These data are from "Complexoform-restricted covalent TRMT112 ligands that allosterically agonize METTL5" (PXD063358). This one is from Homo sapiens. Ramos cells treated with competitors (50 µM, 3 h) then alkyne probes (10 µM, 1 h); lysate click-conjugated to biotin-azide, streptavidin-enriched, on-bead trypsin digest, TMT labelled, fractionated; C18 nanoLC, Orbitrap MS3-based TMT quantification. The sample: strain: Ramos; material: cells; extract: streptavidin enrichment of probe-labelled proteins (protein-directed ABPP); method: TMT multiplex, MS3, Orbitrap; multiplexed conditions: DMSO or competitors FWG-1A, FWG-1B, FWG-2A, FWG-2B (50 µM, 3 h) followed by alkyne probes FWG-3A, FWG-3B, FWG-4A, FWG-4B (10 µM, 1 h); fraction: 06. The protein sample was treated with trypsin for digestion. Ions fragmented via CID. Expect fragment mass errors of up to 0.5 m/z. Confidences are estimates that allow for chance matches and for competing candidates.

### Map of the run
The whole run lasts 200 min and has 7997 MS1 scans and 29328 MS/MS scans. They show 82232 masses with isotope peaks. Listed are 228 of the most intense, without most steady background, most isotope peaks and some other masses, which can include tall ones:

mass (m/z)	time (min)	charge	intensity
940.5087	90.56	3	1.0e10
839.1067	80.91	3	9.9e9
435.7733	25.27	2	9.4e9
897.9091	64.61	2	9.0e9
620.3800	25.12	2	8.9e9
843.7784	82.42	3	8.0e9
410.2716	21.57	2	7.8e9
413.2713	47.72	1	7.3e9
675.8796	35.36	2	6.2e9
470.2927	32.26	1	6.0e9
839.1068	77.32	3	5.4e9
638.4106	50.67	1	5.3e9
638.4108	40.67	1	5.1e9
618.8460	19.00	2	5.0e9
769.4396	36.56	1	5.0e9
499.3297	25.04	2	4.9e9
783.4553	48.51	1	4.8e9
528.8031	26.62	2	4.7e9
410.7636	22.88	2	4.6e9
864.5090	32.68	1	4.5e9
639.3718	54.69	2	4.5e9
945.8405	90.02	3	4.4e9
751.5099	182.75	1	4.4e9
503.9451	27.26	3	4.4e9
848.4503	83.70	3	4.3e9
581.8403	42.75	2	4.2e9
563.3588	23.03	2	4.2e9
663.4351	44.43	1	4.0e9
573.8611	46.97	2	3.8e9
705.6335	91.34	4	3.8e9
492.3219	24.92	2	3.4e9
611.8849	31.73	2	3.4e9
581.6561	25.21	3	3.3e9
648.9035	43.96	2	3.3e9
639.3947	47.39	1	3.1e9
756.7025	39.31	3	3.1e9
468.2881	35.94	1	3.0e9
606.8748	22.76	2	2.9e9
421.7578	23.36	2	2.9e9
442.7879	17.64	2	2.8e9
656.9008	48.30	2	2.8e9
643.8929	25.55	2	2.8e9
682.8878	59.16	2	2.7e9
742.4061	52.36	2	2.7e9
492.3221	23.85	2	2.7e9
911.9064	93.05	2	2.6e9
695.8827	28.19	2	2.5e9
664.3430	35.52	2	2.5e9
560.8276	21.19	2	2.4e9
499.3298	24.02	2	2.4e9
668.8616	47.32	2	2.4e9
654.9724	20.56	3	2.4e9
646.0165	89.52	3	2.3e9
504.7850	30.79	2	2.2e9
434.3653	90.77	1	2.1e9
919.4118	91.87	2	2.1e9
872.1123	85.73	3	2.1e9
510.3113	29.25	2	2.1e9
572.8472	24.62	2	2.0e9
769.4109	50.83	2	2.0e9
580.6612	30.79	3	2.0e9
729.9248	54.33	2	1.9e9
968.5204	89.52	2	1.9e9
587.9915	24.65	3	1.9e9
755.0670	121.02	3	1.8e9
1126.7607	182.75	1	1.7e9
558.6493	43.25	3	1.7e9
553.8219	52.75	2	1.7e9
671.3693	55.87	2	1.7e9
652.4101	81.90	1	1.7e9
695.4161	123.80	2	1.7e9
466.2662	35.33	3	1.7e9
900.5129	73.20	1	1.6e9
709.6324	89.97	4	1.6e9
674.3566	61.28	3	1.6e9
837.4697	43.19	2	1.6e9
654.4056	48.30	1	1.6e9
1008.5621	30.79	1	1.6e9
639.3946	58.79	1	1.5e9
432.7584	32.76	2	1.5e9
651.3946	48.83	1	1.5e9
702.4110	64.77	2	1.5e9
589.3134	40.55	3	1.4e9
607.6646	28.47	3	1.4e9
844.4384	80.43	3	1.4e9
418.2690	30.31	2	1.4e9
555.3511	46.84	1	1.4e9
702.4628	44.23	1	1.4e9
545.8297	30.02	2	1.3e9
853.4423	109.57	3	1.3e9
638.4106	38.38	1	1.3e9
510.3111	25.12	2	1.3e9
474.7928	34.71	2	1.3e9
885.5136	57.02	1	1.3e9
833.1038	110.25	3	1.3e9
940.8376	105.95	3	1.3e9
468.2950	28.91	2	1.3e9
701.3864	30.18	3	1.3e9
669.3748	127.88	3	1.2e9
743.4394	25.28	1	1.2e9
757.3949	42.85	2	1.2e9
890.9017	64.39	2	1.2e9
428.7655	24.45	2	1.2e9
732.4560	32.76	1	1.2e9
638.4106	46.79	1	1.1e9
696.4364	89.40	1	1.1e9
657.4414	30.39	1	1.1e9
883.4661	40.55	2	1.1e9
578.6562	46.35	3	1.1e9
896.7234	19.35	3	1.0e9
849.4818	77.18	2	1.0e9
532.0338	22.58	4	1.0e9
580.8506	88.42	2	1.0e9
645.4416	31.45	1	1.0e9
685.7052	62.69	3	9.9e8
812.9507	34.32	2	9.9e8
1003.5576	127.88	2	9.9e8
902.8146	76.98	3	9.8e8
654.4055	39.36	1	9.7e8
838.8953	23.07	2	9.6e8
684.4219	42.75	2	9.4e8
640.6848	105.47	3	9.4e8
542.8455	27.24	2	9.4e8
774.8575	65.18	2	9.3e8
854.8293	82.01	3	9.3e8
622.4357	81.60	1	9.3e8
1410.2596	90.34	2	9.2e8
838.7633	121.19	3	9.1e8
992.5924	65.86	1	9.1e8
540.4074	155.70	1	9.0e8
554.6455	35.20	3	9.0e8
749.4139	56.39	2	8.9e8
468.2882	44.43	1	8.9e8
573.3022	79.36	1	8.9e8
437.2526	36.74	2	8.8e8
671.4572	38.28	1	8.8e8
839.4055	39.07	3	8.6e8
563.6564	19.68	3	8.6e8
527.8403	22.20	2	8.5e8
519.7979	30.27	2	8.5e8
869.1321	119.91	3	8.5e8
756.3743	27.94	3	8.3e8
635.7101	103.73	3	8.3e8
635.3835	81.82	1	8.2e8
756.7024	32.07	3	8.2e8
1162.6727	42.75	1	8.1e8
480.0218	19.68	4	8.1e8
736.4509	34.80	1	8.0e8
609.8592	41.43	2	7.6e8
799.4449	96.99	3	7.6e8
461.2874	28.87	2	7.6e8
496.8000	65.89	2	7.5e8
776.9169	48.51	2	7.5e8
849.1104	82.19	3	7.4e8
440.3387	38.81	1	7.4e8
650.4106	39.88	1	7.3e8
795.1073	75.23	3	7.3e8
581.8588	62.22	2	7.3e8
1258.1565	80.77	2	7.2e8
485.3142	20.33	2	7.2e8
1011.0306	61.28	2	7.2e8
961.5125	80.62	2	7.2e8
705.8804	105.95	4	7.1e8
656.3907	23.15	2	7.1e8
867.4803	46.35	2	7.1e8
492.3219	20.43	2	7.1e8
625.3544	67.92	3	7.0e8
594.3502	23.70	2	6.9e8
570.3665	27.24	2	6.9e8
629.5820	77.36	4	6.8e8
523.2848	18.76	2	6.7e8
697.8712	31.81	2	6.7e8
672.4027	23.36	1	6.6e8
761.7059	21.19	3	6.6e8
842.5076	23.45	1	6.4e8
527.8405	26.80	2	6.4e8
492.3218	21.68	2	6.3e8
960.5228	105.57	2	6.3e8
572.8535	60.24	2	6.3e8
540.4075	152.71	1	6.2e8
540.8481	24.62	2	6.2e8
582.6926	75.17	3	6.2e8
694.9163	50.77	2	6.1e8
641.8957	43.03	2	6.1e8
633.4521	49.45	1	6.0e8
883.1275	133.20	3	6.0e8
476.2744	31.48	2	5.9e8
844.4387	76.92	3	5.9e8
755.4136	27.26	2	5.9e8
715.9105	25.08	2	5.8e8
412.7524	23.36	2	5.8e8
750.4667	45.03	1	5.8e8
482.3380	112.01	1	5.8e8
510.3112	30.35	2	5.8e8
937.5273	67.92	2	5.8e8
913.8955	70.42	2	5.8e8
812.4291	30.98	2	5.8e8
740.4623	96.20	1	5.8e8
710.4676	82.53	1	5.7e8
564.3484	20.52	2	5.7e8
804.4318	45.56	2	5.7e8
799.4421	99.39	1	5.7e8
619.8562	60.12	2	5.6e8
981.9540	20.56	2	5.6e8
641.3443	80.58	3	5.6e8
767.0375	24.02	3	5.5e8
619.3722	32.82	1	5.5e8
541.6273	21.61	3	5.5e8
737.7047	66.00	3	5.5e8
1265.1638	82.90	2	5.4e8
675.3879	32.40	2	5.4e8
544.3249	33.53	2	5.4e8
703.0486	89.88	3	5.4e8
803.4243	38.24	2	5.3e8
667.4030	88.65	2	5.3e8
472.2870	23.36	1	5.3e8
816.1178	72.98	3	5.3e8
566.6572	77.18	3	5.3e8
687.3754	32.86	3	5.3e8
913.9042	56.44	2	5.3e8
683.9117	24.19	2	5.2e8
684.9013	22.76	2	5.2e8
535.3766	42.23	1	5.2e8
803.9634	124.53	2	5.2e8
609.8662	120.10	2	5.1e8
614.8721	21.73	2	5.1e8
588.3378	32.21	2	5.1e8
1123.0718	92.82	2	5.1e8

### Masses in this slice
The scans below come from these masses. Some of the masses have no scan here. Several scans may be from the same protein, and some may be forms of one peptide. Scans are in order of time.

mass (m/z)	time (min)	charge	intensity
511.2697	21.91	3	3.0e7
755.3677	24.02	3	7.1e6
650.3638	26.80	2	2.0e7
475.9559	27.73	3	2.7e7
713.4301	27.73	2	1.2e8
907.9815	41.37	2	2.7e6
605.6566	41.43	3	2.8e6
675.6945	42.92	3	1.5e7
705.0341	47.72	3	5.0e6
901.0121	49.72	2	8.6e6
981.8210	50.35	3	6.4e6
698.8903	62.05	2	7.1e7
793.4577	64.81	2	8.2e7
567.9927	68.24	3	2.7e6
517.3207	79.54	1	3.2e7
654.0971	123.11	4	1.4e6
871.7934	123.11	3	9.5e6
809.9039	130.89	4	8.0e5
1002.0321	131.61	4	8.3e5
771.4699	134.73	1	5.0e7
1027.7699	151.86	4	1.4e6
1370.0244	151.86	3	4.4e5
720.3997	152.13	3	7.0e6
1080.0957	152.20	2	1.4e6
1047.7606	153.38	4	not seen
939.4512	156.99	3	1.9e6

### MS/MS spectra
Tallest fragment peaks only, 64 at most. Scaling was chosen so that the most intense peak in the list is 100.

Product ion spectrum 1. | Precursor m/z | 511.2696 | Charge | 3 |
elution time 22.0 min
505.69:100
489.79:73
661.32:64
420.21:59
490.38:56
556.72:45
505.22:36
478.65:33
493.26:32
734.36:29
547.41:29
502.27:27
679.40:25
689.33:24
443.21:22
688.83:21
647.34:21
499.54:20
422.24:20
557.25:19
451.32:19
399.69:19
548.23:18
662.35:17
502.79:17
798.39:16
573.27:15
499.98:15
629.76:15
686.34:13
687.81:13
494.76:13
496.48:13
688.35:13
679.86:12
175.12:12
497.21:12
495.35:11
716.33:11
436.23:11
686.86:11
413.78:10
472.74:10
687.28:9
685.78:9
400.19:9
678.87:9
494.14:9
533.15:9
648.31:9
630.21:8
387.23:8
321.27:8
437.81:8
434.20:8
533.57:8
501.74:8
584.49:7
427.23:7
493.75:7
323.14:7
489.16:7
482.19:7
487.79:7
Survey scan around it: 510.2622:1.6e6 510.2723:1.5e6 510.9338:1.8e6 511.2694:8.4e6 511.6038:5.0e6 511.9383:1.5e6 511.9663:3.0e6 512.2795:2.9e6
Labelled peaks:
| m/z | ion |
|---|---|
| 175.12 | y(1) +R |
| 387.23 | y(3) +LV |
| 547.41 | y(4) +C[Carbamidomethyl] |
| 661.32 | y(5) +N |
| 798.39 | y(6) +H |
| 399.69 | y(6)^2 |
| 443.21 | y(7)^2 +S |
| 556.72 | y(9)^2 +LN |
| 420.21 | b(1) +[TMTpro]-D |
| 647.34 | b(3) +LN |
| 734.36 | b(4) +S |
| 436.23 | b(5)^2 +H |
| 493.26 | b(6)^2 +N |
| 573.27 | b(7)^2 +C[Carbamidomethyl] |
| 629.76 | b(8)^2 +L |
| 679.40 | b(9)^2 +V |
| 434.20 | y(7)-H2O^2 |
| 716.33 | b(4)-H2O |
| 427.23 | b(5)-H2O^2 |
| 648.31 | b(3)+i |
| 662.35 | y(5)+i |
Call: [TMTpro]-DLNSHNC[Carbamidomethyl]LVR (confidence 99%)
From: LIM domain kinase 1 (LIMK1, P53667)

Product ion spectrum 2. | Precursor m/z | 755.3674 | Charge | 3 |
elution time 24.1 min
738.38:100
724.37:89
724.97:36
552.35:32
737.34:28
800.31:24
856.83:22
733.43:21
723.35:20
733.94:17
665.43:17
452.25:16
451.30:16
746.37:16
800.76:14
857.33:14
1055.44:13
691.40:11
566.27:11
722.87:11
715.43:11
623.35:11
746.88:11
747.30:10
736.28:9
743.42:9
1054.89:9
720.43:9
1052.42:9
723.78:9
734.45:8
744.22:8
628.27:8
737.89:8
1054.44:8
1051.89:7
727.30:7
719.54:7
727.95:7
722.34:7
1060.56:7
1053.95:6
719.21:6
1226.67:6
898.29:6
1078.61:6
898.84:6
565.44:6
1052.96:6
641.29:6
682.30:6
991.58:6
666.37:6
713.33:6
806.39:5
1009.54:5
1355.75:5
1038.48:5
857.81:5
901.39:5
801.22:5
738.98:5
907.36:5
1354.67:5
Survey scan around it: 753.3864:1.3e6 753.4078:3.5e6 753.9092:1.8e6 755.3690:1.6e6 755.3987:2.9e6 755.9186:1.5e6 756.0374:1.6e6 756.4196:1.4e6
Labelled peaks:
| m/z | ion |
|---|---|
| 451.30 | y(1) +K[TMTpro] |
| 552.35 | y(2) +T |
| 665.43 | y(3) +I |
| 1009.54 | y(6) +SEQ |
| 1226.67 | y(8) +GC[Carbamidomethyl] |
| 682.30 | y(9)^2 +H |
| 901.39 | b(5) |
| 1038.48 | b(6) +H |
| 628.27 | b(8)^2 +GC[Carbamidomethyl] |
| 736.28 | b(10)^2 +SE |
| 800.31 | b(11)^2 +Q |
| 856.83 | b(12)^2 +I |
| 907.36 | b(13)^2 +T |
| 991.58 | y(6)-H2O |
| 723.35 | b(4)-H2O |
| 666.37 | y(3)+i |
Call: [TMTpro]-YGESC[Carbamidomethyl]HGC[Carbamidomethyl]SEQITK[TMTpro] (confidence 99%)
From: LIM domain kinase 1 (LIMK1, P53667)

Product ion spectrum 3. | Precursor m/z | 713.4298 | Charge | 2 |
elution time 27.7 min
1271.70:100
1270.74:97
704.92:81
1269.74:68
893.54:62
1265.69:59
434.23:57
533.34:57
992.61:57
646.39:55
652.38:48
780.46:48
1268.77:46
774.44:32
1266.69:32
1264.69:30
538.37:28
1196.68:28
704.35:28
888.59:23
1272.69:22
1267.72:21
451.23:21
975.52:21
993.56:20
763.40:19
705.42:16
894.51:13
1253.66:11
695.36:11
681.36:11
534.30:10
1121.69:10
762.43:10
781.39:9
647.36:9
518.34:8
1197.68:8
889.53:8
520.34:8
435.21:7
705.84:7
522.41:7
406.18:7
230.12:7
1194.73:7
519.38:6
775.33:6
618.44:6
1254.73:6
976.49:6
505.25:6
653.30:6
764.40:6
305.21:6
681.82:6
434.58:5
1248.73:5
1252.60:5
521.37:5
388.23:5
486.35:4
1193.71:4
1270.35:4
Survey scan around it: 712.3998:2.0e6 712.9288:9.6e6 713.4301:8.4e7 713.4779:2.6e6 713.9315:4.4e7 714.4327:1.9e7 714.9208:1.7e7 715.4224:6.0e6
Labelled peaks:
| m/z | ion |
|---|---|
| 451.23 | y(1) +K[TMTpro] |
| 538.37 | y(2) +S |
| 652.38 | y(3) +N |
| 780.46 | y(4) +Q |
| 893.54 | y(5) +I |
| 992.61 | y(6) +V |
| 434.23 | b(1) +[TMTpro]-E |
| 533.34 | b(2) +V |
| 646.39 | b(3) +I |
| 774.44 | b(4) +Q |
| 888.59 | b(5) +N |
| 975.52 | b(6) +S |
| 520.34 | y(2)-H2O |
| 762.43 | y(4)-H2O |
| 763.40 | y(4)-NH3 |
| 406.18 | a(1) |
| 505.25 | a(2) |
| 618.44 | a(3) |
| 704.35 | precursor-H2O^2 |
| 534.30 | b(2)+i |
| 647.36 | b(3)+i |
| 653.30 | y(3)+i |
| 764.40 | y(4)-NH3+i |
| 775.33 | b(4)+i |
| 781.39 | y(4)+i |
| 889.53 | b(5)+i |
| 894.51 | y(5)+i |
| 976.49 | b(6)+i |
| 993.56 | y(6)+i |
Call: [TMTpro]-EVIQNSK[TMTpro] (confidence 99%)
From: Monofunctional C1-tetrahydrofolate synthase, mitochondrial (MTHFD1L, Q6UB35)

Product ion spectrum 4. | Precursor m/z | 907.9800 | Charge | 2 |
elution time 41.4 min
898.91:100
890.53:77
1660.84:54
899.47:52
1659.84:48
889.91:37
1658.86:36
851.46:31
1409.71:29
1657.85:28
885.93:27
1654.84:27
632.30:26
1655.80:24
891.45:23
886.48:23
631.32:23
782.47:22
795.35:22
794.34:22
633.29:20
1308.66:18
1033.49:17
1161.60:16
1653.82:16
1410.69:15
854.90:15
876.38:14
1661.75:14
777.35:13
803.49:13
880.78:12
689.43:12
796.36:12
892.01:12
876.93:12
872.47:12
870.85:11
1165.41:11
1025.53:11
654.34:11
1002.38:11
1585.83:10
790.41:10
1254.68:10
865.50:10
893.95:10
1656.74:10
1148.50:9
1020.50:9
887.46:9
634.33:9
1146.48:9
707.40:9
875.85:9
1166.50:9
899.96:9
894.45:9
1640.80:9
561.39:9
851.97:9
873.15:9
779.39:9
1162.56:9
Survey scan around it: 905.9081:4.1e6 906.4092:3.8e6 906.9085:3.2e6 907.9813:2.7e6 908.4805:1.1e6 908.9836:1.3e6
Labelled peaks:
| m/z | ion |
|---|---|
| 561.39 | y(5) |
| 689.43 | y(6) +Q |
| 790.41 | y(7) +T |
| 1033.49 | y(9) +EN |
| 1161.60 | y(10) +Q |
| 1308.66 | y(11) +F |
| 1409.71 | y(12) +T |
| 654.34 | b(3) +[TMTpro]-TTF |
| 782.47 | b(4) +Q |
| 1025.53 | b(6) +EN |
| 1254.68 | b(8) +TQ |
| 1640.80 | b(12) |
| 886.48 | y(8)-H2O |
| 894.45 | b(5)-NH3 |
| 898.91 | precursor-H2O^2 |
| 1162.56 | y(10)+i |
| 1410.69 | y(12)+i |
Call: [TMTpro]-TTFQENTQSISVR (confidence 99%)
From: Structural maintenance of chromosomes flexible hinge domain-containing protein 1 (SMCHD1, A6NHR9)

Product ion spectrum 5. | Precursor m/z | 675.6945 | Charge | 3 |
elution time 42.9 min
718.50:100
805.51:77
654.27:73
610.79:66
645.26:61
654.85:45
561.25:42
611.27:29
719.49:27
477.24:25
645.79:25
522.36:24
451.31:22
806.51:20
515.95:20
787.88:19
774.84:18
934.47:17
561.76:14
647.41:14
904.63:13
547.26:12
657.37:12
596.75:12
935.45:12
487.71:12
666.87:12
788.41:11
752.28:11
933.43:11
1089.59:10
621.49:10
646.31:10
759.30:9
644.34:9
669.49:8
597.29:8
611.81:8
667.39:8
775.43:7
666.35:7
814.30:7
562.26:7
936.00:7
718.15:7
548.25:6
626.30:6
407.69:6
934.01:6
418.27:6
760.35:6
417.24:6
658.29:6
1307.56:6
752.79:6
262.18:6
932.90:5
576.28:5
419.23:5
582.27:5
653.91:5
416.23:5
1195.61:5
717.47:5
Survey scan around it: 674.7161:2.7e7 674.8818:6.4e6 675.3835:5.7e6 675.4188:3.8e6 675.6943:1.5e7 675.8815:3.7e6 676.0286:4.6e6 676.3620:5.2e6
Labelled peaks:
| m/z | ion |
|---|---|
| 451.31 | y(1) +K[TMTpro] |
| 522.36 | y(2) +A |
| 621.49 | y(3) +V |
| 718.50 | y(4) +P |
| 805.51 | y(5) +S |
| 904.63 | y(6) +V |
| 774.84 | y(11)^2 |
| 477.24 | b(2) +[TMTpro]-GD |
| 814.30 | b(5) +AHE |
| 407.69 | b(5)^2 |
| 487.71 | b(6)^2 +C[Carbamidomethyl] |
| 561.25 | b(7)^2 +F |
| 610.79 | b(8)^2 +V |
| 1307.56 | b(9) +S |
| 654.27 | b(9)^2 |
| 752.28 | b(11)^2 +PV |
| 787.88 | b(12)^2 +A |
| 667.39 | b(4)-H2O |
| 645.26 | b(9)-H2O^2 |
| 657.37 | a(4) |
| 719.49 | y(4)+i |
| 806.51 | y(5)+i |
Call: [TMTpro]-GDAHEC[Carbamidomethyl]FVSPVAK[TMTpro] (confidence 99%)
From: Monofunctional C1-tetrahydrofolate synthase, mitochondrial (MTHFD1L, Q6UB35)

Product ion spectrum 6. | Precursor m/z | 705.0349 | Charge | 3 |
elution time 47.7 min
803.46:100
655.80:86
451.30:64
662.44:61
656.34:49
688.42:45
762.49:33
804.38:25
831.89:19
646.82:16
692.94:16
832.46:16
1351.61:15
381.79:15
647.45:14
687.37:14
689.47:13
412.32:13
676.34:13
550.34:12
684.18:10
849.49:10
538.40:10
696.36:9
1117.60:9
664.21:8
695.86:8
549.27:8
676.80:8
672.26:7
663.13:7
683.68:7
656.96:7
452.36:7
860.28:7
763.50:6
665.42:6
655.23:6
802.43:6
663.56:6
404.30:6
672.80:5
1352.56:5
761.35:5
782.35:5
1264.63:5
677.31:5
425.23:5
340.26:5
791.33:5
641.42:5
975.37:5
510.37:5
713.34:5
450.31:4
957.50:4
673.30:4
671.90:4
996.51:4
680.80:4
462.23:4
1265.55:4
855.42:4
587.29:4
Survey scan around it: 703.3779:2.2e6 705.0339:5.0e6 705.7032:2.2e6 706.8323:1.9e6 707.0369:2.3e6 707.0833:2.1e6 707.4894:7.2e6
Labelled peaks:
| m/z | ion |
|---|---|
| 451.30 | y(1) +K[TMTpro] |
| 550.34 | y(2) +V |
| 762.49 | y(4) +PD |
| 381.79 | y(4)^2 |
| 849.49 | y(5) +S |
| 425.23 | y(5)^2 |
| 996.51 | y(6) +M[Oxidation] |
| 655.80 | y(9)^2 +PGC[Carbamidomethyl] |
| 713.34 | y(10)^2 +D |
| 791.33 | y(12)^2 +GV |
| 855.42 | y(13)^2 +Q |
| 404.30 | b(1) +[TMTpro]-V |
| 688.42 | b(4) +QGV |
| 803.46 | b(5) +D |
| 957.50 | b(7) +PG |
| 1117.60 | b(8) +C[Carbamidomethyl] |
| 1264.63 | b(9) +M[Oxidation] |
| 1351.61 | b(10) +S |
| 676.34 | b(10)^2 |
| 831.89 | b(13)^2 +PDV |
| 646.82 | y(9)-H2O^2 |
| 452.36 | y(1)+i |
| 689.47 | b(4)+i |
| 763.50 | y(4)+i |
| 804.38 | b(5)+i |
| 1265.55 | b(9)+i |
| 1352.56 | b(10)+i |
Call: [TMTpro]-VQGVDPGC[Carbamidomethyl]M[Oxidation]SPDVK[TMTpro] (confidence 99%)
From: LIM domain kinase 1 (LIMK1, P53667)

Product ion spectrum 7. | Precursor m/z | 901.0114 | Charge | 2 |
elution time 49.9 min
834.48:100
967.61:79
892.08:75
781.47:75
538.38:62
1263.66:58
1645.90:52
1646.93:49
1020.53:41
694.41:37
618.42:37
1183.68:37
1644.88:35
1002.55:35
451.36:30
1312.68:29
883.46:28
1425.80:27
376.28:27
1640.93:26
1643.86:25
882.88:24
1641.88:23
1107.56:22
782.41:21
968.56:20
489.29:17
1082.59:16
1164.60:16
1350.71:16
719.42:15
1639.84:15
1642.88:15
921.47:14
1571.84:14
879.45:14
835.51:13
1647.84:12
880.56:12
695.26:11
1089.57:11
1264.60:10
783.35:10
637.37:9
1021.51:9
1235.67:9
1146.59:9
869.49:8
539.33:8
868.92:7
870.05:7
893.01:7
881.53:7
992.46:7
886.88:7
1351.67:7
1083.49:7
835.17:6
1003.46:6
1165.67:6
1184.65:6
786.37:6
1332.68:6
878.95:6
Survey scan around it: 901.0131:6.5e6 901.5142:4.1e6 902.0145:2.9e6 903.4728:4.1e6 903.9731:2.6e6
Labelled peaks:
| m/z | ion |
|---|---|
| 451.36 | y(1) +K[TMTpro] |
| 538.38 | y(2) +S |
| 637.37 | y(3) +V |
| 694.41 | y(4) +G |
| 781.47 | y(5) +S |
| 880.56 | y(6) +V |
| 967.61 | y(7) +S |
| 1082.59 | y(8) +D |
| 1183.68 | y(9) +T |
| 1312.68 | y(10) +E |
| 1425.80 | y(11) +L |
| 376.28 | b(1) +[TMTpro]-A |
| 489.29 | b(2) +L |
| 618.42 | b(3) +E |
| 719.42 | b(4) +T |
| 834.48 | b(5) +D |
| 921.47 | b(6) +S |
| 1020.53 | b(7) +V |
| 1107.56 | b(8) +S |
| 1164.60 | b(9) +G |
| 1263.66 | b(10) +V |
| 1350.71 | b(11) +S |
| 1002.55 | b(7)-H2O |
| 1089.57 | b(8)-H2O |
| 1146.59 | b(9)-H2O |
| 1332.68 | b(11)-H2O |
| 1235.67 | a(10) |
| 892.08 | precursor-H2O^2 |
| 539.33 | y(2)+i |
| 695.26 | y(4)+i |
| 782.41 | y(5)+i |
| 881.53 | y(6)+i |
| 968.56 | y(7)+i |
| 1003.46 | b(7)-H2O+i |
| 1021.51 | b(7)+i |
| 1083.49 | y(8)+i |
| 1184.65 | y(9)+i |
| 1264.60 | b(10)+i |
| 1351.67 | b(11)+i |
Call: [TMTpro]-ALETDSVSGVSK[TMTpro] (confidence 99%)
From: Polycomb protein SUZ12 (SUZ12, Q15022)

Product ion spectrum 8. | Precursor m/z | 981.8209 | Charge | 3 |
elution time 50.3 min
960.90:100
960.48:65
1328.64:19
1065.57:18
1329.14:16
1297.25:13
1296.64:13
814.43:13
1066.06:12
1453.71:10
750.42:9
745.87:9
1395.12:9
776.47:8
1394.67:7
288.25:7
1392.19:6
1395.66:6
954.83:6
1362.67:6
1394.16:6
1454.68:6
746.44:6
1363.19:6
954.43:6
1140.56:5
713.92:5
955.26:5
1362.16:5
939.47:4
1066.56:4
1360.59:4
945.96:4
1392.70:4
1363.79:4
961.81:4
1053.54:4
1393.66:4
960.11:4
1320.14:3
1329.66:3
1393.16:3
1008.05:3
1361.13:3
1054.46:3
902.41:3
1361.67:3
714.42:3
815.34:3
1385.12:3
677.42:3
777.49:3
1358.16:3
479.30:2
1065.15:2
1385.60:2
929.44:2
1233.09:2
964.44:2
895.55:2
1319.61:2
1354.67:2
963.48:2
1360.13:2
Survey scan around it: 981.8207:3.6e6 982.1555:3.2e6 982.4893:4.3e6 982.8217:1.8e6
Labelled peaks:
| m/z | ion |
|---|---|
| 288.25 | y(2) +LR |
| 814.43 | y(6) |
| 929.44 | y(7) +D |
| 745.87 | y(9)^2 +K[TMTpro]E |
| 902.41 | y(12)^2 +PTD |
| 945.96 | y(13)^2 +S |
| 1233.09 | y(18)^2 |
| 479.30 | b(2) +[TMTpro]-SS |
| 677.42 | b(4) +PT |
| 776.47 | b(5) +V |
| 939.47 | b(6) +Y |
| 1053.54 | b(7) +N |
| 1140.56 | b(8) +S |
| 1453.71 | b(11) +PTD |
| 1008.05 | b(13)^2 +K[TMTpro]E |
| 1065.57 | b(14)^2 +D |
| 1328.64 | b(18)^2 |
| 1385.12 | b(19)^2 +L |
| 750.42 | y(16)-H2O^3 |
| 777.49 | b(5)+i |
| 815.34 | y(6)+i |
| 1054.46 | b(7)+i |
| 1454.68 | b(11)+i |
Call: [TMTpro]-SSPTVYNSPTDK[TMTpro]EDYM[Oxidation]TDLR (confidence 99%)
From: Transmembrane protein 209 (TMEM209, Q96SK2)

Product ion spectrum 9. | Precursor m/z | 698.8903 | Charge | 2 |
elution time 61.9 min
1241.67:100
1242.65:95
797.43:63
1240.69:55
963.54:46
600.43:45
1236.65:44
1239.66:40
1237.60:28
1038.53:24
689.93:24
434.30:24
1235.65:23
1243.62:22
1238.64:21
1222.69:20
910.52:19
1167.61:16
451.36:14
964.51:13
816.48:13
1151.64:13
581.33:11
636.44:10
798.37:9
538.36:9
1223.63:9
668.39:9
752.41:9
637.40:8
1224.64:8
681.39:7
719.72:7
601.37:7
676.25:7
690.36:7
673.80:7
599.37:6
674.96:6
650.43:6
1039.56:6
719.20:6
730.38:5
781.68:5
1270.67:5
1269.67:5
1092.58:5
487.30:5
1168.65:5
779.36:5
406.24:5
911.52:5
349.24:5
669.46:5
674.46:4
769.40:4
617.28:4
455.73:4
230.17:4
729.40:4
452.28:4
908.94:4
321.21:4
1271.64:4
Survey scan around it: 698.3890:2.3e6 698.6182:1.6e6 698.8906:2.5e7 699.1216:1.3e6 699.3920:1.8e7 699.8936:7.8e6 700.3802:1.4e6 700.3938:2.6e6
Labelled peaks:
| m/z | ion |
|---|---|
| 487.30 | y(4) |
| 600.43 | y(5) +I |
| 729.40 | y(6) +E |
| 816.48 | y(7) +S |
| 963.54 | y(8) +F |
| 434.30 | b(1) +[TMTpro]-E |
| 581.33 | b(2) +F |
| 668.39 | b(3) +S |
| 797.43 | b(4) +E |
| 910.52 | b(5) +I |
| 1038.53 | b(6) +Q |
| 1151.64 | b(7) +L |
| 1222.69 | b(8) +A |
| 650.43 | b(3)-H2O |
| 779.36 | b(4)-H2O |
| 406.24 | a(1) |
| 769.40 | a(4) |
| 689.93 | precursor-H2O^2 |
| 601.37 | y(5)+i |
| 669.46 | b(3)+i |
| 798.37 | b(4)+i |
| 911.52 | b(5)+i |
| 964.51 | y(8)+i |
| 1039.56 | b(6)+i |
| 1223.63 | b(8)+i |
Call: [TMTpro]-EFSEIQLAR (confidence 99%)
From: Monofunctional C1-tetrahydrofolate synthase, mitochondrial (MTHFD1L, Q6UB35)

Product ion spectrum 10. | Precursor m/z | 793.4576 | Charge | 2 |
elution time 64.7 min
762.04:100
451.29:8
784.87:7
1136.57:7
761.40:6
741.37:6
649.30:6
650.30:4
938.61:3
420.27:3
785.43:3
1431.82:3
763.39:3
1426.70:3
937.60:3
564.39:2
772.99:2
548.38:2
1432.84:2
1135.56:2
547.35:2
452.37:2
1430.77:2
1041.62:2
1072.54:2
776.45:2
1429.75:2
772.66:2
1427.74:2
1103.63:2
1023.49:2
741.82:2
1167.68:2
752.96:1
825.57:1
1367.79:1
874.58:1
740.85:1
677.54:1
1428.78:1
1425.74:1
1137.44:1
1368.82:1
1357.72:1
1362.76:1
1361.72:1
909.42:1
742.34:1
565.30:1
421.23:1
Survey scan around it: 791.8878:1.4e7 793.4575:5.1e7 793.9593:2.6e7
Labelled peaks:
| m/z | ion |
|---|---|
| 451.29 | y(1) +K[TMTpro] |
| 564.39 | y(2) +I |
| 420.27 | b(1) +[TMTpro]-D |
| 1135.56 | b(7) |
| 547.35 | y(2)-NH3 |
| 421.23 | b(1)+i |
| 452.37 | y(1)+i |
| 565.30 | y(2)+i |
Call: [TMTpro]-DLNLM[Oxidation]DIK[TMTpro] (confidence 60%) or other (confidence 40%)
From: Ras GTPase-activating-like protein IQGAP1 (IQGAP1, P46940) (or a close relative), if the peptide is right

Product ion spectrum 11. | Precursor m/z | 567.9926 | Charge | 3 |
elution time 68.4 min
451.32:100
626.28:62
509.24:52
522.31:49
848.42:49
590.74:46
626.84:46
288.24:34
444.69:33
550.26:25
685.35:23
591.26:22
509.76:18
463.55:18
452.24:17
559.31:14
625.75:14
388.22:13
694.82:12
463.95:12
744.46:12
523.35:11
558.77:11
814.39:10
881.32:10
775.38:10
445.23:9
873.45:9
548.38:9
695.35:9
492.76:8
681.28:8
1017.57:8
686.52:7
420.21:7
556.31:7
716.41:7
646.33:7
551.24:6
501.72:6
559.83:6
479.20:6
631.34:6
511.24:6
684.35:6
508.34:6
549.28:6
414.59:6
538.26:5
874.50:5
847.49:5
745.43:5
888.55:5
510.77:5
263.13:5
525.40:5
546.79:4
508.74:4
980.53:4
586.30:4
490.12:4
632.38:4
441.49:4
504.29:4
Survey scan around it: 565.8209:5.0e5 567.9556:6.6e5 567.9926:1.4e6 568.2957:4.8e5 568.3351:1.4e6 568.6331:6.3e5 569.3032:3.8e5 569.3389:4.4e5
Labelled peaks:
| m/z | ion |
|---|---|
| 451.32 | y(1) +K[TMTpro] |
| 522.31 | y(2) +A |
| 685.35 | y(3) +Y |
| 814.39 | y(4) +E |
| 775.38 | b(6) |
| 388.22 | b(6)^2 |
| 888.55 | b(7) +L |
| 444.69 | b(7)^2 |
| 1017.57 | b(8) +E |
| 509.24 | b(8)^2 |
| 590.74 | b(9)^2 +Y |
| 626.28 | b(10)^2 +A |
| 504.29 | y(2)-H2O |
| 452.24 | y(1)+i |
| 523.35 | y(2)+i |
| 686.52 | y(3)+i |
Call: [TMTpro]-GGVDAALEYAK[TMTpro] (confidence 99%)
From: GEM-interacting protein (GMIP, Q9P107)

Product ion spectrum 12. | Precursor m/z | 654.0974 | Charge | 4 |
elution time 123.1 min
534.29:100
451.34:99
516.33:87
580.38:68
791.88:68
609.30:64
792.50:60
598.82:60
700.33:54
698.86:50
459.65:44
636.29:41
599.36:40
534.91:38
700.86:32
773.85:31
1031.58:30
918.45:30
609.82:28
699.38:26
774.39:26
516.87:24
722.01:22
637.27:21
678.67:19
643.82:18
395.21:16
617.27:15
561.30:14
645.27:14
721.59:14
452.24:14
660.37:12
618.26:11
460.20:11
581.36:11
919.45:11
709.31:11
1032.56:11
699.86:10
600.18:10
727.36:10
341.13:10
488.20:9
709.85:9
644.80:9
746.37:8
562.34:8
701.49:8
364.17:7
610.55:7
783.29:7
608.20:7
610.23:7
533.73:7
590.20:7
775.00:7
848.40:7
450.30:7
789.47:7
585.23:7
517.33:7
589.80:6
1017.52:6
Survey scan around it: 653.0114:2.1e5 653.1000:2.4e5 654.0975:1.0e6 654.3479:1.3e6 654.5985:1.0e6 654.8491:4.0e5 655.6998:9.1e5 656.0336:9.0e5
Labelled peaks:
| m/z | ion |
|---|---|
| 451.34 | y(1) +K[TMTpro] |
| 580.38 | y(2) +E |
| 727.36 | y(3) +F |
| 364.17 | y(3)^2 |
| 534.29 | y(6)^2 +PEN |
| 598.82 | y(7)^2 +E |
| 698.86 | y(9)^2 +SL |
| 791.88 | y(10)^2 +W |
| 848.40 | y(11)^2 +I |
| 561.30 | b(3) +[TMTpro]-GAQ |
| 660.37 | b(4) +V |
| 789.47 | b(5) +E |
| 918.45 | b(6) +E |
| 1031.58 | b(7) +I |
| 609.30 | b(8)^2 +W |
| 709.85 | b(10)^2 +SL |
| 773.85 | b(11)^2 +E |
| 1017.52 | b(15)^2 |
| 643.82 | b(9)-H2O^2 |
| 452.24 | y(1)+i |
| 581.36 | y(2)+i |
| 919.45 | b(6)+i |
| 1032.56 | b(7)+i |
Call: [TMTpro]-GAQVEEIWSLEPENFEK[TMTpro] (confidence 99%)
From: Ubiquitin carboxyl-terminal hydrolase isozyme L5 (UCHL5, Q9Y5K5)

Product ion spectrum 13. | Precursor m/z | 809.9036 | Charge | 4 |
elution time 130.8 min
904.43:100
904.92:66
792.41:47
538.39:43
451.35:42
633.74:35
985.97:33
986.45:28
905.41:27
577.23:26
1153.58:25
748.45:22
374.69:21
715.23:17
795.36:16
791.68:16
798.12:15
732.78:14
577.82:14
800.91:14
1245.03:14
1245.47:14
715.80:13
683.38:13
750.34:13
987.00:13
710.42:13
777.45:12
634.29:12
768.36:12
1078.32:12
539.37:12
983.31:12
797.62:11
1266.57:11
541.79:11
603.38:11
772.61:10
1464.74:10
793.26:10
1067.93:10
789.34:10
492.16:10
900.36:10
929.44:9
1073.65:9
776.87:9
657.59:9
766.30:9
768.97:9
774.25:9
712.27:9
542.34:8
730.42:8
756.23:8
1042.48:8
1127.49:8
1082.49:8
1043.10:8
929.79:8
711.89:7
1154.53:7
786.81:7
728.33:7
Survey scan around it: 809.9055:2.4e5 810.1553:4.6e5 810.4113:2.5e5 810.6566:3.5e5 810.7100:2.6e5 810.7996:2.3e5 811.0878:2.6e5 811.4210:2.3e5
Labelled peaks:
| m/z | ion |
|---|---|
| 451.35 | y(1) +K[TMTpro] |
| 538.39 | y(2) +S |
| 748.45 | y(4) +PI |
| 657.59 | y(8)^2 |
| 1082.49 | y(15)^2 |
| 772.61 | b(4) |
| 1073.65 | b(7) +DGE |
| 1464.74 | b(10) +YEV |
| 768.36 | b(11)^2 +A |
| 1245.03 | b(18)^2 |
| 730.42 | y(4)-H2O |
| 539.37 | y(2)+i |
Call: [TMTpro]-LQLLDGEYEVAMQEM[Oxidation]EEC[Carbamidomethyl]PISK[TMTpro] (confidence 50%) or [TMTpro]-LQLLDGEYEVAM[Oxidation]QEMEEC[Carbamidomethyl]PISK[TMTpro] (confidence 35%)
From: Polycomb protein SUZ12 (SUZ12, Q15022)

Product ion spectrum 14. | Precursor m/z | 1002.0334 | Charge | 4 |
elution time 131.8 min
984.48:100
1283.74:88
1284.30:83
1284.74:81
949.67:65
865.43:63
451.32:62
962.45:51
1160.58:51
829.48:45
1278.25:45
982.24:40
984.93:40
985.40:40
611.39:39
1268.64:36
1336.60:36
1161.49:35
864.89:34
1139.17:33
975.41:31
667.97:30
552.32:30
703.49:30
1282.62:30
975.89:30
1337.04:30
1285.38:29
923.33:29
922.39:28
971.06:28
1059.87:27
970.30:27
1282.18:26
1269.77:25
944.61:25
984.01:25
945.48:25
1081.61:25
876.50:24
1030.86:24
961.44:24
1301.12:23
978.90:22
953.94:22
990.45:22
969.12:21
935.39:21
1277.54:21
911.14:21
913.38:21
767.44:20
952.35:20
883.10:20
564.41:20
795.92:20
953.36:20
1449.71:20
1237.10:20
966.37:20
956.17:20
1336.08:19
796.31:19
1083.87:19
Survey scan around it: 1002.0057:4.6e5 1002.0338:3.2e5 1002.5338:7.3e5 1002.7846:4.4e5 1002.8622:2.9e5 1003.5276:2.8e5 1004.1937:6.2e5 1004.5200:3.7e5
Labelled peaks:
| m/z | ion |
|---|---|
| 829.48 | y(7) |
| 944.61 | y(8) +D |
| 1160.58 | y(10) +SE |
| 864.89 | y(15)^2 |
| 922.39 | y(16)^2 +D |
| 1030.86 | y(18)^2 +SE |
| 1336.60 | y(24)^2 |
| 1449.71 | y(26)^2 +LI |
| 611.39 | b(5)^2 |
| 667.97 | b(6)^2 +I |
| 703.49 | b(7)^2 +A |
| 767.44 | b(8)^2 +Q |
| 795.92 | b(9)^2 +G |
| 1081.61 | b(14)^2 |
| 1139.17 | b(15)^2 +D |
| 911.14 | b(19)^3 |
| 1059.87 | b(23)^3 |
| 1301.12 | y(23)^2 or b(18)^2 |
| 1161.49 | y(10)+i |
Call: [TMTpro]-IK[TMTpro]EELIAQGLLESEDRPAEDSEDEVLAELR (confidence 99%)
From: Transcriptional adapter 3 (TADA3, O75528)

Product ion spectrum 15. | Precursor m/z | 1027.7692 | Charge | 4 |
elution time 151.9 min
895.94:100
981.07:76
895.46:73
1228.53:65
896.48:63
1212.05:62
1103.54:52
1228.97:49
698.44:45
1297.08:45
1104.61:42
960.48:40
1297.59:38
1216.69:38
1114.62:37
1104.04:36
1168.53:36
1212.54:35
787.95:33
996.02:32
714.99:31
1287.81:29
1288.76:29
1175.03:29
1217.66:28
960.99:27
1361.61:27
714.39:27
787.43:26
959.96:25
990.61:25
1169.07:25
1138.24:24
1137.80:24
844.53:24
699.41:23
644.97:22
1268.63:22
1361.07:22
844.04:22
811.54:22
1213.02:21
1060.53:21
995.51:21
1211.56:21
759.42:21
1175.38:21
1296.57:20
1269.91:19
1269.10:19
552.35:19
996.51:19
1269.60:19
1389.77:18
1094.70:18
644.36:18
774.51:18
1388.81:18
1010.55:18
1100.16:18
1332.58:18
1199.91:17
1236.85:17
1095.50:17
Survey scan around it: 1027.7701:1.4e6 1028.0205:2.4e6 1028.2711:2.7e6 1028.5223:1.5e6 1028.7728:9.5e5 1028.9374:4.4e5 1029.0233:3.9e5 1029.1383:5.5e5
Labelled peaks:
| m/z | ion |
|---|---|
| 698.44 | y(7) |
| 811.54 | y(8) +L |
| 1268.63 | y(12) |
| 895.46 | y(17)^2 |
| 959.96 | y(18)^2 +E |
| 995.51 | y(19)^2 +A |
| 1168.53 | y(22)^2 +ESE |
| 1212.05 | y(23)^2 +S |
| 1297.08 | y(25)^2 +GL |
| 1332.58 | y(26)^2 +A |
| 1361.07 | y(27)^2 +G |
| 774.51 | b(4) |
| 990.61 | b(6) +SE |
| 1216.69 | b(8) +LL |
| 1287.81 | b(9) +A |
| 1388.81 | b(10) +T |
| 644.36 | b(3)-NH3 or b(9)^2 |
| 1103.54 | y(21)^2 or b(7) |
| 699.41 | y(7)+i |
| 1217.66 | b(8)+i |
| 1288.76 | b(9)+i |
| 1389.77 | b(10)+i |
Call: [TMTpro]-LQDISELLATGAGLSESEAEPDGDHNITELPQAVAGR (confidence 90%)
From: Suppressor of SWI4 1 homolog (PPAN, Q9NQ55)

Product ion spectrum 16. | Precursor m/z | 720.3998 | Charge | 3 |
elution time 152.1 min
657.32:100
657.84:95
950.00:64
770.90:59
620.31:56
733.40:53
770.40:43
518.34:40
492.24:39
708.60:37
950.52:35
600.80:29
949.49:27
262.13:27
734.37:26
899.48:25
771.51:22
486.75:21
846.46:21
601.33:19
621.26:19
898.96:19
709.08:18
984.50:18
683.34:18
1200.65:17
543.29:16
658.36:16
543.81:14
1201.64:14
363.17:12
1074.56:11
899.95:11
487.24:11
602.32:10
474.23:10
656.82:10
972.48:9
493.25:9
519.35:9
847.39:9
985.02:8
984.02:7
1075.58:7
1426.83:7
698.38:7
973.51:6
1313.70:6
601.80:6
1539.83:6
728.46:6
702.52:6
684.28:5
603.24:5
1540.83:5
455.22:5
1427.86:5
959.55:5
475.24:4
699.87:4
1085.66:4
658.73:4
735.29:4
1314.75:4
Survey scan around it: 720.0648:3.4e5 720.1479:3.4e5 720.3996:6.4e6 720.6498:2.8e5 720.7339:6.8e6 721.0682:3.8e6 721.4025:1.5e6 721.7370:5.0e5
Labelled peaks:
| m/z | ion |
|---|---|
| 262.13 | y(2) +SR |
| 363.17 | y(3) +T |
| 492.24 | y(4) +E |
| 620.31 | y(5) +Q |
| 733.40 | y(6) +I |
| 846.46 | y(7) +L |
| 959.55 | y(8) +L |
| 1074.56 | y(9) +D |
| 518.34 | b(2) +[TMTpro]-NV |
| 728.46 | b(4) +PL |
| 972.48 | b(6) +DE |
| 486.75 | b(6)^2 |
| 1085.66 | b(7) +I |
| 543.29 | b(7)^2 |
| 1200.65 | b(8) +D |
| 600.80 | b(8)^2 |
| 1313.70 | b(9) +L |
| 657.32 | b(9)^2 |
| 1426.83 | b(10) +L |
| 1539.83 | b(11) +I |
| 770.90 | b(11)^2 |
| 899.48 | b(13)^2 +QE |
| 950.00 | b(14)^2 +T |
| 474.23 | y(4)-H2O |
| 984.02 | b(15)-H2O^2 |
| 493.25 | y(4)+i |
| 519.35 | b(2)+i |
| 621.26 | y(5)+i |
| 734.37 | y(6)+i |
| 847.39 | y(7)+i |
| 973.51 | b(6)+i |
| 1075.58 | y(9)+i |
| 1201.64 | b(8)+i |
| 1314.75 | b(9)+i |
| 1427.86 | b(10)+i |
| 1540.83 | b(11)+i |
Call: [TMTpro]-NVPLDEIDLLIQETSR (confidence 99%)
From: LIM domain kinase 1 (LIMK1, P53667)

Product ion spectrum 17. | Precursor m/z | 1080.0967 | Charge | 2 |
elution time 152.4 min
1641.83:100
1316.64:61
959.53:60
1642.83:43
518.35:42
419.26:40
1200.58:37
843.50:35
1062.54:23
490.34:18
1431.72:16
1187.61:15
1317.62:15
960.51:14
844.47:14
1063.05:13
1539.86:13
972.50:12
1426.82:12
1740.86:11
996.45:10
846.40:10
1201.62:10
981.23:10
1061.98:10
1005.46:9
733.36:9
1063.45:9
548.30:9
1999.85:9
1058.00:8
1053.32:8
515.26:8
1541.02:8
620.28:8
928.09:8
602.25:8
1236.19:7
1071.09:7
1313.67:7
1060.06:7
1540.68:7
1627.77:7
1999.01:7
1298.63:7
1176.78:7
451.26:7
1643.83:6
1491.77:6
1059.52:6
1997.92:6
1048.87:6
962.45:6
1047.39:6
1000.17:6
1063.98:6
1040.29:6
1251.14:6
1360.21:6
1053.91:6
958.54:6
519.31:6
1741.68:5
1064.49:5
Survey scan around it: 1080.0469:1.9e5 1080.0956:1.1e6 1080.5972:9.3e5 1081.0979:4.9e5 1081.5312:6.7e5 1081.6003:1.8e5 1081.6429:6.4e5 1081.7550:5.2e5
The same neutral mass as scan 16, at another charge and at about the same time. Shared peaks include scan 16's b(8), b(9), b(10), b(11), y(5), y(6), y(7) and y(8).
Labelled peaks:
| m/z | ion |
|---|---|
| 620.28 | y(5) |
| 733.36 | y(6) +I |
| 846.40 | y(7) +L |
| 959.53 | y(8) +L |
| 1187.61 | y(10) +ID |
| 1316.64 | y(11) +E |
| 1431.72 | y(12) +D |
| 1641.83 | y(14) +PL |
| 1740.86 | y(15) +V |
| 419.26 | b(1) +[TMTpro]-N |
| 518.35 | b(2) +V |
| 843.50 | b(5) +PLD |
| 972.50 | b(6) +E |
| 1200.58 | b(8) +ID |
| 1313.67 | b(9) +L |
| 1426.82 | b(10) +L |
| 1539.86 | b(11) +I |
| 602.25 | y(5)-H2O |
| 1298.63 | y(11)-H2O |
| 490.34 | a(2) |
| 1071.09 | precursor-H2O^2 |
| 519.31 | b(2)+i |
| 844.47 | b(5)+i |
| 960.51 | y(8)+i |
| 1201.62 | b(8)+i |
| 1317.62 | y(11)+i |
| 1540.68 | b(11)+i |
| 1642.83 | y(14)+i |
| 1741.68 | y(15)+i |
Call: [TMTpro]-NVPLDEIDLLIQETSR (confidence 99%)
From: LIM domain kinase 1 (LIMK1, P53667)

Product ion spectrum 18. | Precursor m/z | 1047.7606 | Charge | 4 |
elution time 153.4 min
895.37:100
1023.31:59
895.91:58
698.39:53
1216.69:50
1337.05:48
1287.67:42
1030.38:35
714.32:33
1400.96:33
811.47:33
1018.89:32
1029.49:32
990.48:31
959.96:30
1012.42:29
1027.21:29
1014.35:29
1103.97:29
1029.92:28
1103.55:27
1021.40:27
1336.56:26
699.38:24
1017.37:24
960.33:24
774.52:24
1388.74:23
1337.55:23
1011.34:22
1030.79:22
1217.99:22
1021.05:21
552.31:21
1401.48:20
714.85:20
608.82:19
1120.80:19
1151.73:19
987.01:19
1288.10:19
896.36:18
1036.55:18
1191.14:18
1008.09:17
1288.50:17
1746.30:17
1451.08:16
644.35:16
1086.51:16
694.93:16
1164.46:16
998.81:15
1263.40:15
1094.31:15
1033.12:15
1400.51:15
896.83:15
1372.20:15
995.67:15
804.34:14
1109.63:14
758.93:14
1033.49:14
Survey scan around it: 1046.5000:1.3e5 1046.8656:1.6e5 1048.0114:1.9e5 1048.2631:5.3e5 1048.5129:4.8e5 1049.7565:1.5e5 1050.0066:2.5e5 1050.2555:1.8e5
Labelled peaks:
| m/z | ion |
|---|---|
| 698.39 | y(7) |
| 811.47 | y(8) +L |
| 895.37 | y(17)^2 |
| 959.96 | y(18)^2 +E |
| 995.67 | y(19)^2 +A |
| 1337.05 | y(25)^2 |
| 1372.20 | y(26)^2 +A |
| 1400.96 | y(27)^2 +G |
| 1451.08 | y(28)^2 +T |
| 1029.49 | y(30)^3 +LA |
| 774.52 | b(4) |
| 990.48 | b(6) +SE |
| 1103.55 | b(7) +L |
| 1216.69 | b(8) +L |
| 1287.67 | b(9) +A |
| 1388.74 | b(10) +T |
| 1746.30 | b(30)^2 |
| 1191.14 | b(20)-H2O^2 |
| 644.35 | b(3)-NH3 or b(9)^2 |
| 1086.51 | b(19)-H3PO4^2 or b(7)-NH3 |
| 1023.31 | precursor-H3PO4^4 |
| 699.38 | y(7)+i |
Call: [TMTpro]-LQDISELLATGAGLSES[Phospho]EAEPDGDHNITELPQAVAGR (confidence 45%) or [TMTpro]-LQDISELLATGAGLS[Phospho]ESEAEPDGDHNITELPQAVAGR (confidence 40%) or other (confidence 15%)
From: Suppressor of SWI4 1 homolog (PPAN, Q9NQ55)

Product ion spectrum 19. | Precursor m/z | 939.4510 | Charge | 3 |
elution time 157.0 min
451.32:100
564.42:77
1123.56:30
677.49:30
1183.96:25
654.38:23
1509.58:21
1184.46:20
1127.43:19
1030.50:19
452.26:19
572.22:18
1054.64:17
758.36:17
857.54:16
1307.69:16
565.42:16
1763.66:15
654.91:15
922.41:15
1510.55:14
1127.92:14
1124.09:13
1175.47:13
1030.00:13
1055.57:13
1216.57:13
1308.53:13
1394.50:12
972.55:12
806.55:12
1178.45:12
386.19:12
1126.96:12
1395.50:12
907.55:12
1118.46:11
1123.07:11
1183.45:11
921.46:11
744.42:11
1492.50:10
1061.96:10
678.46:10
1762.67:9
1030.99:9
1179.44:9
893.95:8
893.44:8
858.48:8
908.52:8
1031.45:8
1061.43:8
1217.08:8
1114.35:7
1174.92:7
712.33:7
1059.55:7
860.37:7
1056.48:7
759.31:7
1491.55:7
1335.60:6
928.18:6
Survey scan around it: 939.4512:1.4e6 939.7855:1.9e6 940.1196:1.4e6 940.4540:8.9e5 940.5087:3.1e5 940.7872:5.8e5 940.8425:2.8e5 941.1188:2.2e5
Labelled peaks:
| m/z | ion |
|---|---|
| 451.32 | y(1) +K[TMTpro] |
| 564.42 | y(2) +I |
| 677.49 | y(3) +L |
| 806.55 | y(4) +E |
| 907.55 | y(5) +T |
| 1054.64 | y(6) +F |
| 712.33 | y(10)^2 |
| 893.95 | y(13)^2 +M[Oxidation]ES |
| 1030.50 | y(15)^2 +C[Carbamidomethyl]L |
| 1123.07 | y(16)^2 +W |
| 1216.57 | y(18)^2 +GE |
| 386.19 | b(4) |
| 572.22 | b(6) +GE |
| 758.36 | b(7) +W |
| 1178.45 | b(10) +C[Carbamidomethyl]LM[Oxidation] |
| 1394.50 | b(12) +ES |
| 1509.58 | b(13) +D |
| 1762.67 | b(16) +PGV |
| 1127.43 | b(20)^2 |
| 1183.96 | b(21)^2 +I |
| 1491.55 | b(13)-H2O |
| 1492.50 | b(13)-NH3 |
| 1061.43 | b(19)-H2O^2 |
| 654.38 | b(11)^2 or y(9)^2 |
| 1307.69 | y(9) or b(11) |
| 452.26 | y(1)+i |
| 565.42 | y(2)+i |
| 678.46 | y(3)+i |
| 759.31 | b(7)+i |
| 908.52 | y(5)+i |
| 1055.57 | y(6)+i |
| 1179.44 | b(10)+i |
| 1395.50 | b(12)+i |
| 1510.55 | b(13)+i |
Call: [Acetyl]-TGNAGEWC[Carbamidomethyl]LM[Oxidation]ESDPGVFTELIK[TMTpro] (confidence 99%)
From: Ubiquitin carboxyl-terminal hydrolase isozyme L5 (UCHL5, Q9Y5K5)

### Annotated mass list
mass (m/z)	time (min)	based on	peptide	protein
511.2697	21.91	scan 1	[TMTpro]-DLNSHNC[Carbamidomethyl]LVR	LIMK1
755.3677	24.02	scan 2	[TMTpro]-YGESC[Carbamidomethyl]HGC[Carbamidomethyl]SEQITK[TMTpro]	LIMK1
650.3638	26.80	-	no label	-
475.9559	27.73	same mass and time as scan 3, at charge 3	[TMTpro]-EVIQNSK[TMTpro]	MTHFD1L
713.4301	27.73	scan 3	[TMTpro]-EVIQNSK[TMTpro]	MTHFD1L
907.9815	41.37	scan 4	[TMTpro]-TTFQENTQSISVR	SMCHD1
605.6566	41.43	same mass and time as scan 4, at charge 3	[TMTpro]-TTFQENTQSISVR	SMCHD1
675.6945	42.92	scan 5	[TMTpro]-GDAHEC[Carbamidomethyl]FVSPVAK[TMTpro]	MTHFD1L
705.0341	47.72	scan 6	[TMTpro]-VQGVDPGC[Carbamidomethyl]M[Oxidation]SPDVK[TMTpro]	LIMK1
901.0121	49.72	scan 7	[TMTpro]-ALETDSVSGVSK[TMTpro]	SUZ12
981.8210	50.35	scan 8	[TMTpro]-SSPTVYNSPTDK[TMTpro]EDYM[Oxidation]TDLR	TMEM209
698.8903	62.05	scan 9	[TMTpro]-EFSEIQLAR	MTHFD1L
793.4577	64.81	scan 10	[TMTpro]-DLNLM[Oxidation]DIK[TMTpro] (uncertain)	IQGAP1 (or a close relative), if the peptide is right
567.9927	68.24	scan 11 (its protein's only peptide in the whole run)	[TMTpro]-GGVDAALEYAK[TMTpro]	GMIP (rests on one peptide)
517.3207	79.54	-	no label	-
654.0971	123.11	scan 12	[TMTpro]-GAQVEEIWSLEPENFEK[TMTpro]	UCHL5
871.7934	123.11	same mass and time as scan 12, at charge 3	[TMTpro]-GAQVEEIWSLEPENFEK[TMTpro]	UCHL5
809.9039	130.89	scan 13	[TMTpro]-LQLLDGEYEVAMQEM[Oxidation]EEC[Carbamidomethyl]PISK[TMTpro] (site uncertain)	SUZ12
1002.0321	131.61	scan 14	[TMTpro]-IK[TMTpro]EELIAQGLLESEDRPAEDSEDEVLAELR	TADA3
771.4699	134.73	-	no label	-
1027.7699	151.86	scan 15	[TMTpro]-LQDISELLATGAGLSESEAEPDGDHNITELPQAVAGR	PPAN
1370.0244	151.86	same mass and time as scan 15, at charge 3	[TMTpro]-LQDISELLATGAGLSESEAEPDGDHNITELPQAVAGR	PPAN
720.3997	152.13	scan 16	[TMTpro]-NVPLDEIDLLIQETSR	LIMK1
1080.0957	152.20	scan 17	[TMTpro]-NVPLDEIDLLIQETSR	LIMK1
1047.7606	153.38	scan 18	[TMTpro]-LQDISELLATGAGLSES[Phospho]EAEPDGDHNITELPQAVAGR (site uncertain)	PPAN
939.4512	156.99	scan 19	[Acetyl]-TGNAGEWC[Carbamidomethyl]LM[Oxidation]ESDPGVFTELIK[TMTpro]	UCHL5

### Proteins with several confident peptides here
- Scans 1, 2, 6, 16 and 17: 4 peptides of LIM domain kinase 1 (LIMK1, P53667). These scans cover residues 80-93, 201-214, 233-248 and 460-469 of its 647 residues.
- Scans 3, 5 and 9: 3 peptides of Monofunctional C1-tetrahydrofolate synthase, mitochondrial (MTHFD1L, Q6UB35). These scans cover residues 77-83, 193-205 and 531-539 of its 978 residues.
- Scans 7 and 13: 2 peptides of Polycomb protein SUZ12 (SUZ12, Q15022). These scans cover residues 308-329 and 721-732 of its 739 residues.
- Scans 12 and 19: 2 peptides of Ubiquitin carboxyl-terminal hydrolase isozyme L5 (UCHL5, Q9Y5K5). These scans cover residues 2-23 and 29-45 of its 329 residues.